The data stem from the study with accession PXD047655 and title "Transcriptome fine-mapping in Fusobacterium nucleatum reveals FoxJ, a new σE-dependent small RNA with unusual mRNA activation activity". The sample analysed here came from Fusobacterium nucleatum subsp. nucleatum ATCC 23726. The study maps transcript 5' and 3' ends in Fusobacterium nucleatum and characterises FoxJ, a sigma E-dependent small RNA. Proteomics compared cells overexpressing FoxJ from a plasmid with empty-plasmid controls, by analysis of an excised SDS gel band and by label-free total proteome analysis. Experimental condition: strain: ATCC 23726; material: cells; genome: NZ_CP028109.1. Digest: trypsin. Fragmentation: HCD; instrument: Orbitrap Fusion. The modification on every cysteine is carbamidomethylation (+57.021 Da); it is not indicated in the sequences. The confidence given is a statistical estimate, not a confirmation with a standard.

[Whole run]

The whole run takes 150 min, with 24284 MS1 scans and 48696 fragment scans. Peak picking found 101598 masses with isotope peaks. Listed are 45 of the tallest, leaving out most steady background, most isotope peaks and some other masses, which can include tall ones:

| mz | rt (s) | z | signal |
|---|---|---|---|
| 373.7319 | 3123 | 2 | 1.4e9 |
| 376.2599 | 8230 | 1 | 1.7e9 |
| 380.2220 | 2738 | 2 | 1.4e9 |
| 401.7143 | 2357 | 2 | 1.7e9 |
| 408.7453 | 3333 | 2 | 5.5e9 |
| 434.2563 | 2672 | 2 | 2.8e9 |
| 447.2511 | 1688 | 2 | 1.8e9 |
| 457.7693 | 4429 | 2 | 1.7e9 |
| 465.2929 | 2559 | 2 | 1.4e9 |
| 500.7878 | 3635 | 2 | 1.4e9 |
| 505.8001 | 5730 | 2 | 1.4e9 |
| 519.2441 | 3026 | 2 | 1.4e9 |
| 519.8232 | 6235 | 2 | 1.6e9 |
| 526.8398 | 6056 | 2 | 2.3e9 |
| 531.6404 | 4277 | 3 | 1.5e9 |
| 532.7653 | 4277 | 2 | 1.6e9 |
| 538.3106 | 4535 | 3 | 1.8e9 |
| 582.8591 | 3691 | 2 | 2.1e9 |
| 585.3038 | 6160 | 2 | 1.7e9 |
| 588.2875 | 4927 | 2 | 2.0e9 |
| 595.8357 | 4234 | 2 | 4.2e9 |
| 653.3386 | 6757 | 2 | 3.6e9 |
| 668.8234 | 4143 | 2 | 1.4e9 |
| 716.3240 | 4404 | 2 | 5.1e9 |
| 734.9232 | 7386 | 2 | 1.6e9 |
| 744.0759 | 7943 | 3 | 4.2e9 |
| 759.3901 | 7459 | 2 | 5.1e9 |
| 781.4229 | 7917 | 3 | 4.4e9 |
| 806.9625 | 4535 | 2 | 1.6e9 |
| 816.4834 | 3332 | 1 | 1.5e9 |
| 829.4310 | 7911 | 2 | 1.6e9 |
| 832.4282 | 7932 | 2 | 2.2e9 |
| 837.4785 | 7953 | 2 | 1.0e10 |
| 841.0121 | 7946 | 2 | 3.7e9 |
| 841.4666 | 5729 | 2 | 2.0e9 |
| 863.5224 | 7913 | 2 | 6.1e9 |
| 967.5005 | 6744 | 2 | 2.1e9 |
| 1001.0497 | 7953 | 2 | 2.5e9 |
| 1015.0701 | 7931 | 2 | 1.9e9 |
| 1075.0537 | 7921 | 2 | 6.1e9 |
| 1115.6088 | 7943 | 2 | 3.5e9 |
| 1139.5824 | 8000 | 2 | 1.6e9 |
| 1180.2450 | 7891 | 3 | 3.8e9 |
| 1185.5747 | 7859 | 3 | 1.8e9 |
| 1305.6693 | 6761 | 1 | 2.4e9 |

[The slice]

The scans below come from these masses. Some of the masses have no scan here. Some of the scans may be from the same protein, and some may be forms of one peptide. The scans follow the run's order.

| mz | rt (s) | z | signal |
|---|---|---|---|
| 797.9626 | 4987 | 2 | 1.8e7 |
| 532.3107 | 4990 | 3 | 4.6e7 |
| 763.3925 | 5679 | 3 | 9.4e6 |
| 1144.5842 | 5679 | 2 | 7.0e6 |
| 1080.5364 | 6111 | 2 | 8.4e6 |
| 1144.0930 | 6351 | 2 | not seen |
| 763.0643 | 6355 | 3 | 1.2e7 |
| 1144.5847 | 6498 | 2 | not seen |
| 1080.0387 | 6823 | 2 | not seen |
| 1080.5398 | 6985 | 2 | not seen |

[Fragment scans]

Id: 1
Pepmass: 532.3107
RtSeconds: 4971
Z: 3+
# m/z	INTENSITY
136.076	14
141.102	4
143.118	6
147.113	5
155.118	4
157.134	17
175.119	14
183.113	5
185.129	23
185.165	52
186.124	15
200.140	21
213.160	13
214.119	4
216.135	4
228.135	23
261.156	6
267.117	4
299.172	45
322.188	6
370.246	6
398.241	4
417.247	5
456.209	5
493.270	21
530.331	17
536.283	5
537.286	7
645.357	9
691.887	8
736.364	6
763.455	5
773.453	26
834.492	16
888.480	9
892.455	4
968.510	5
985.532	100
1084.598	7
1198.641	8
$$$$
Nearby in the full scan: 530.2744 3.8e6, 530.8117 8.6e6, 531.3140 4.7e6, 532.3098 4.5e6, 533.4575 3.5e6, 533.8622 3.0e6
Match: VIALNVPDKDIIER
Confidence: 99%
Protein: Adenylate kinase (adk, Q8RE31)
Peak identities: 157.134 (int IA-CO); 175.119 (y1); 185.129 (int IA); 185.165 (a2); 186.124 (int NV-CO); 200.140 (int LN-CO); 213.160 (b2); 214.119 (int NV); 228.135 (int LN); 299.172 (int ALN); 398.241 (int ALNV); 417.247 (y3); 456.209 (int PDKD); 493.270 (y8(2+)); 530.331 (y4); 645.357 (y5); 691.887 (y12(2+)); 773.453 (y6); 888.480 (y7); 968.510 (y8-NH3); 985.532 (y8); 1084.598 (y9); 1198.641 (y10)

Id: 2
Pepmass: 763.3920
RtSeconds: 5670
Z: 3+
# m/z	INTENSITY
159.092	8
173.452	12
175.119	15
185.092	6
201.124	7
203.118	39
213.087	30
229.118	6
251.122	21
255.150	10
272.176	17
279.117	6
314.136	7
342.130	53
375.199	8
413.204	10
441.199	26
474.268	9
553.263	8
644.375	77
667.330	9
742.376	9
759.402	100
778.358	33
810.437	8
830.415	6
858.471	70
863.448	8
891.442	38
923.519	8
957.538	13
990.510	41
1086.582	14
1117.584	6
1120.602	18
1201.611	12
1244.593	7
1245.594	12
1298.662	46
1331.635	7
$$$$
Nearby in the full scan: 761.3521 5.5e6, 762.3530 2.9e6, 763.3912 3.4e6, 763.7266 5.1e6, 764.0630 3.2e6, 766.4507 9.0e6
Match: KFMDAGQLVPDEVVN(deam)GLVAER
Confidence: 99%
Protein: a variant or close relative of Adenylate kinase (adk, Q8RE31)
Peak identities: 175.119 (y1); 185.092 (int PD-CO); 201.124 (int EV-CO); 213.087 (int PD); 229.118 (int EV); 251.122 (int FM-CO); 279.117 (int FM); 342.130 (int PDE); 375.199 (y3); 441.199 (int VPDE); 474.268 (y4); 644.375 (y6); 742.376 (y7-NH3); 759.402 (y7); 778.358 (b7); 858.471 (y8); 863.448 (a8); 891.442 (b8); 957.538 (y9); 990.510 (b9); 1086.582 (y10); 1201.611 (y11); 1298.662 (y12); 1331.635 (b12)

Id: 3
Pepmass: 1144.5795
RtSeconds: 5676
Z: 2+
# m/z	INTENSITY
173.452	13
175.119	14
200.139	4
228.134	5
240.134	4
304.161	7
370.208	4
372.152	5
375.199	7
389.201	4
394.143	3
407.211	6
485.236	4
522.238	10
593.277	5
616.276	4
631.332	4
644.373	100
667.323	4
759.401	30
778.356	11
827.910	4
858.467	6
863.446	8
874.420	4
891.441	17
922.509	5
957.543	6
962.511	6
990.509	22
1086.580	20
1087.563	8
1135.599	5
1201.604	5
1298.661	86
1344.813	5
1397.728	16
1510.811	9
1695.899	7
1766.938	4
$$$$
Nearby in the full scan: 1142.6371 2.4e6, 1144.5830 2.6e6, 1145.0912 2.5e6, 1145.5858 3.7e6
The same neutral mass as scan 2, in a different charge state and at about the same time. Recurring here: that scan's y3, y6, y7, y8, y9, y10, y11 and y12.
Match: KFMDAGQLVPDEVVN(deam)GLVAER
Confidence: 99%
Protein: a variant or close relative of Adenylate kinase (adk, Q8RE31)
Peak identities: 175.119 (y1); 304.161 (y2); 370.208 (int AGQL); 372.152 (int DAGQ); 375.199 (y3); 389.201 (b3-H2O); 394.143 (int FMD); 407.211 (b3); 522.238 (b4); 593.277 (b5); 644.373 (y6); 759.401 (y7); 778.356 (b7); 858.467 (y8); 863.446 (a8); 874.420 (b8-NH3); 891.441 (b8); 957.543 (y9); 962.511 (a9); 990.509 (b9); 1086.580 (y10); 1087.563 (b10); 1201.604 (y11); 1298.661 (y12); 1397.728 (y13); 1510.811 (y14); 1695.899 (y16); 1766.938 (y17)

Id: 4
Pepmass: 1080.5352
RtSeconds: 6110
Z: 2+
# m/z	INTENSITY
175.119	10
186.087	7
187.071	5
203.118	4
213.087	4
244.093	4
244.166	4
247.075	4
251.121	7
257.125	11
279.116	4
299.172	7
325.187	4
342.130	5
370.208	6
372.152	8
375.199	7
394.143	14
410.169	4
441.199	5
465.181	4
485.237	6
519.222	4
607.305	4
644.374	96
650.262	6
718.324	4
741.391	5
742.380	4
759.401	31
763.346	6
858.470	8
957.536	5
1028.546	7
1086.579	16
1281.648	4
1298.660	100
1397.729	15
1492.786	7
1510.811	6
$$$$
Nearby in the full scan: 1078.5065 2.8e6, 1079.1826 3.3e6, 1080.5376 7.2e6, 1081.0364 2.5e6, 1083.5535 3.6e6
Against scan 3, the neutral mass is about 128.09 Da lighter. Recurring here: scan 3's y6, y7, y8, y9, y10, y12, y13 and y14. Moved by the same mass: scan 3's b3 to 279.116 (b2 here), b4 to 394.143 (b3 here), b5 to 465.181 (b4 here), b7 to 650.262 (b6 here), b8 to 763.346 (b7 here).
Match: FMDAGQLVPDEVVN(deam)GLVAER
Confidence: 99%
Protein: a variant or close relative of Adenylate kinase (adk, Q8RE31)
Peak identities: 175.119 (y1); 186.087 (int GQ); 187.071 (int DA); 213.087 (int PD); 244.093 (int DAG); 247.075 (int MD); 251.121 (a2); 257.125 (int AGQ); 279.116 (b2); 299.172 (int GQL); 342.130 (int PDE); 370.208 (int AGQL); 372.152 (int DAGQ); 375.199 (y3); 394.143 (b3); 441.199 (int VPDE); 465.181 (b4); 644.374 (y6); 650.262 (b6); 741.391 (y7-H2O); 742.380 (y7-NH3); 759.401 (y7); 763.346 (b7); 858.470 (y8); 957.536 (y9); 1086.579 (y10); 1298.660 (y12); 1397.729 (y13); 1510.811 (y14)

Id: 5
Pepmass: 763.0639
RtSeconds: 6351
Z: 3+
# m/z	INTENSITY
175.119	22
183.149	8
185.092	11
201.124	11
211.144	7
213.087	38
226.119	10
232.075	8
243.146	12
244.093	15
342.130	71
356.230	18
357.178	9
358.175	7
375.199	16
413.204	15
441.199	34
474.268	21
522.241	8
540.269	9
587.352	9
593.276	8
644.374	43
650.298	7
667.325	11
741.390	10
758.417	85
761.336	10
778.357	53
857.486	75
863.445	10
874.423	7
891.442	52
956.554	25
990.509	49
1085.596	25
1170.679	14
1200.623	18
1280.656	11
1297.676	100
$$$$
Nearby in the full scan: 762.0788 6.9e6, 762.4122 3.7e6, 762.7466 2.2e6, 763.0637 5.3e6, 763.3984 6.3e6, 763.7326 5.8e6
Relative to scan 3, this peptide measures about 0.97 Da lighter. Recurring here: scan 3's b4, b5, b7, b8, b9, y1, y3 and y6. Moved by the same mass: scan 3's y7 to 758.417, y8 to 857.486, y9 to 956.554, y10 to 1085.596, y11 to 1200.623.
Match: KFMDAGQLVPDEVVNGLVAER
Confidence: 99%
Protein: a variant or close relative of Adenylate kinase (adk, Q8RE31)
Peak identities: 175.119 (y1); 185.092 (int PD-CO); 213.087 (int PD); 244.093 (int DAG); 342.130 (int PDE); 358.175 (y3-NH3); 375.199 (y3); 441.199 (int VPDE); 474.268 (y4); 522.241 (b4); 540.269 (int PDEVV); 587.352 (y5); 593.276 (b5); 644.374 (y6); 650.298 (b6); 741.390 (y7-NH3); 758.417 (y7); 761.336 (b7-NH3); 778.357 (b7); 857.486 (y8); 863.445 (a8); 874.423 (b8-NH3); 891.442 (b8); 956.554 (y9); 990.509 (b9); 1085.596 (y10); 1200.623 (y11); 1280.656 (y12-NH3); 1297.676 (y12)

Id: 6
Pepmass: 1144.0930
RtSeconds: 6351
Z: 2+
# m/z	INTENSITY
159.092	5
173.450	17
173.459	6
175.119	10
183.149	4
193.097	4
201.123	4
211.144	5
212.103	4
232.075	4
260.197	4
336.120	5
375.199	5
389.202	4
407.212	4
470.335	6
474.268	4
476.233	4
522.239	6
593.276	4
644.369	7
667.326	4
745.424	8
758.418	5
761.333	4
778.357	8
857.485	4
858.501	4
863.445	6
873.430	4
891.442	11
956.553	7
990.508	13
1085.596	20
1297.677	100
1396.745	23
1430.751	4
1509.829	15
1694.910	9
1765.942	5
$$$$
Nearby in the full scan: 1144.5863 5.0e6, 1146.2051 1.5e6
The same neutral mass as scan 5, in a different charge state and at about the same time. Shared peaks include that scan's y3, y4, y6, y7, y8, y9, y10 and y12.
Match: KFMDAGQLVPDEVVNGLVAER
Confidence: 99%
Protein: a variant or close relative of Adenylate kinase (adk, Q8RE31)
Peak identities: 175.119 (y1); 375.199 (y3); 389.202 (b3-H2O); 407.212 (b3); 474.268 (y4); 522.239 (b4); 593.276 (b5); 644.369 (y6); 758.418 (y7); 761.333 (b7-NH3); 778.357 (b7); 857.485 (y8); 863.445 (a8); 873.430 (b8-H2O); 891.442 (b8); 956.553 (y9); 990.508 (b9); 1085.596 (y10); 1297.677 (y12); 1396.745 (y13); 1509.829 (y14); 1694.910 (y16); 1765.942 (y17)

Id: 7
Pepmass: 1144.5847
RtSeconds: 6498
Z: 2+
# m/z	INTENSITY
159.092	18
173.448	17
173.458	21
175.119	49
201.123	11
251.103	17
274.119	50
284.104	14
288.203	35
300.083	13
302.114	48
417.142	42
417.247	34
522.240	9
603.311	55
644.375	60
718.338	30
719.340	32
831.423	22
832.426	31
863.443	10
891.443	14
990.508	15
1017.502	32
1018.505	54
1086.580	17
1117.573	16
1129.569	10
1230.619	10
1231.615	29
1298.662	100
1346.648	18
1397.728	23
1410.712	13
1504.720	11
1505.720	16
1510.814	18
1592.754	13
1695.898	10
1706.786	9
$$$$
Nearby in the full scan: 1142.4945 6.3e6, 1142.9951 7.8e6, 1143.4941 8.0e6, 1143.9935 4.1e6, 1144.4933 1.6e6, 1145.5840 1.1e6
Same neutral mass as scan 2, in a different charge state, but 14 min later. Recurring here: that scan's b8, b9, y1, y6, y10 and y12.
Match: KFMDAGQLVPDEVVN(deam)GLVAER
Confidence: 90%
Protein: a variant or close relative of Adenylate kinase (adk, Q8RE31)
Peak identities: 175.119 (y1); 522.240 (b4); 644.375 (y6); 863.443 (a8); 891.443 (b8); 990.508 (b9); 1086.580 (y10); 1298.662 (y12); 1397.728 (y13); 1510.814 (y14); 1695.898 (y16)

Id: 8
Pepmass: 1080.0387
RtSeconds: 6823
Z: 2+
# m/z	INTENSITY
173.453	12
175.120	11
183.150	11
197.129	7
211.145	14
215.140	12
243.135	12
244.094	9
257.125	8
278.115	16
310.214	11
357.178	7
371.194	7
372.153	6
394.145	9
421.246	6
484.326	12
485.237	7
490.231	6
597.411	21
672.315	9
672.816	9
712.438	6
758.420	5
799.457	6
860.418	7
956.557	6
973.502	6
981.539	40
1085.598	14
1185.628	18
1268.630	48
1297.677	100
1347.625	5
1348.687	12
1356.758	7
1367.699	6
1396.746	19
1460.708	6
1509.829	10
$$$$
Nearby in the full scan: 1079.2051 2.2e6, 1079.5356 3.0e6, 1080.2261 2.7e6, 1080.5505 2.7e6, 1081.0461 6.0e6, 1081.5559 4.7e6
Against scan 4, the neutral mass is about 0.99 Da lighter. Recurring here: that scan's b3 and y1. Shifted by that mass: that scan's y7 to 758.420, y9 to 956.557, y10 to 1085.598, y12 to 1297.677, y13 to 1396.746.
Match: FMDAGQLVPDEVVNGLVAER
Confidence: 90%
Protein: a variant or close relative of Adenylate kinase (adk, Q8RE31)
Peak identities: 175.120 (y1); 244.094 (int DAG); 257.125 (int AGQ); 310.214 (int LVP); 372.153 (int DAGQ); 394.145 (b3); 758.420 (y7); 956.557 (y9); 1085.598 (y10); 1297.677 (y12); 1396.746 (y13); 1509.829 (y14)

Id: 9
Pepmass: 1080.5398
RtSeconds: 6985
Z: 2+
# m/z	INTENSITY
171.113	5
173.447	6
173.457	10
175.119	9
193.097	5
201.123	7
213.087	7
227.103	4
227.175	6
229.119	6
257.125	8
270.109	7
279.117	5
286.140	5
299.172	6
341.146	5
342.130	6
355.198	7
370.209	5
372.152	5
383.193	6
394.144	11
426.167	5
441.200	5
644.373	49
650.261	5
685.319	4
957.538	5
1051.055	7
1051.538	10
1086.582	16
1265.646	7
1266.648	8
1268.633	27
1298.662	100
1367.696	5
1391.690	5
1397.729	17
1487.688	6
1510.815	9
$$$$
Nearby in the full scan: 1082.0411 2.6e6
The same precursor as scan 4, but 15 min later. The peaks in common include scan 4's b6, y1, y6, y9, y10, y12, y13 and y14.
Match: FMDAGQLVPDEVVN(deam)GLVAER
Confidence: 90%
Protein: a variant or close relative of Adenylate kinase (adk, Q8RE31)
Peak identities: 171.113 (int GL); 175.119 (y1); 201.123 (int EV-CO); 213.087 (int PD); 229.119 (int EV); 257.125 (int AGQ); 279.117 (b2); 286.140 (int N(deam)GL); 299.172 (int GQL); 342.130 (int PDE); 370.209 (int AGQL); 372.152 (int DAGQ); 394.144 (b3); 441.200 (int VPDE); 644.373 (y6); 650.261 (b6); 957.538 (y9); 1086.582 (y10); 1298.662 (y12); 1397.729 (y13); 1510.815 (y14)

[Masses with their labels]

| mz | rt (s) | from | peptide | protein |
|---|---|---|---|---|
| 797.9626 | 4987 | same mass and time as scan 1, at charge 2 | VIALNVPDKDIIER | adk |
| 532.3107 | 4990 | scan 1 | VIALNVPDKDIIER | adk |
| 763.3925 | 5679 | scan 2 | KFMDAGQLVPDEVVN(deam)GLVAER | a variant or close relative of adk |
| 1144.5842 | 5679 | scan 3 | KFMDAGQLVPDEVVN(deam)GLVAER | a variant or close relative of adk |
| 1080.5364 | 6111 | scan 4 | FMDAGQLVPDEVVN(deam)GLVAER | a variant or close relative of adk |
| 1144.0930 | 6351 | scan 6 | KFMDAGQLVPDEVVNGLVAER | a variant or close relative of adk |
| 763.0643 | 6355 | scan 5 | KFMDAGQLVPDEVVNGLVAER | a variant or close relative of adk |
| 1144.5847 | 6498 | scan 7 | KFMDAGQLVPDEVVN(deam)GLVAER | a variant or close relative of adk |
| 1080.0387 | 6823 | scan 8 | FMDAGQLVPDEVVNGLVAER | a variant or close relative of adk |
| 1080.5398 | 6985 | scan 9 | FMDAGQLVPDEVVN(deam)GLVAER | a variant or close relative of adk |

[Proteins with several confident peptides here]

- Scans 1, 2, 3, 4, 5, 6, 7, 8 and 9: 3 peptides of Adenylate kinase (adk, Q8RE31) or of its close relatives.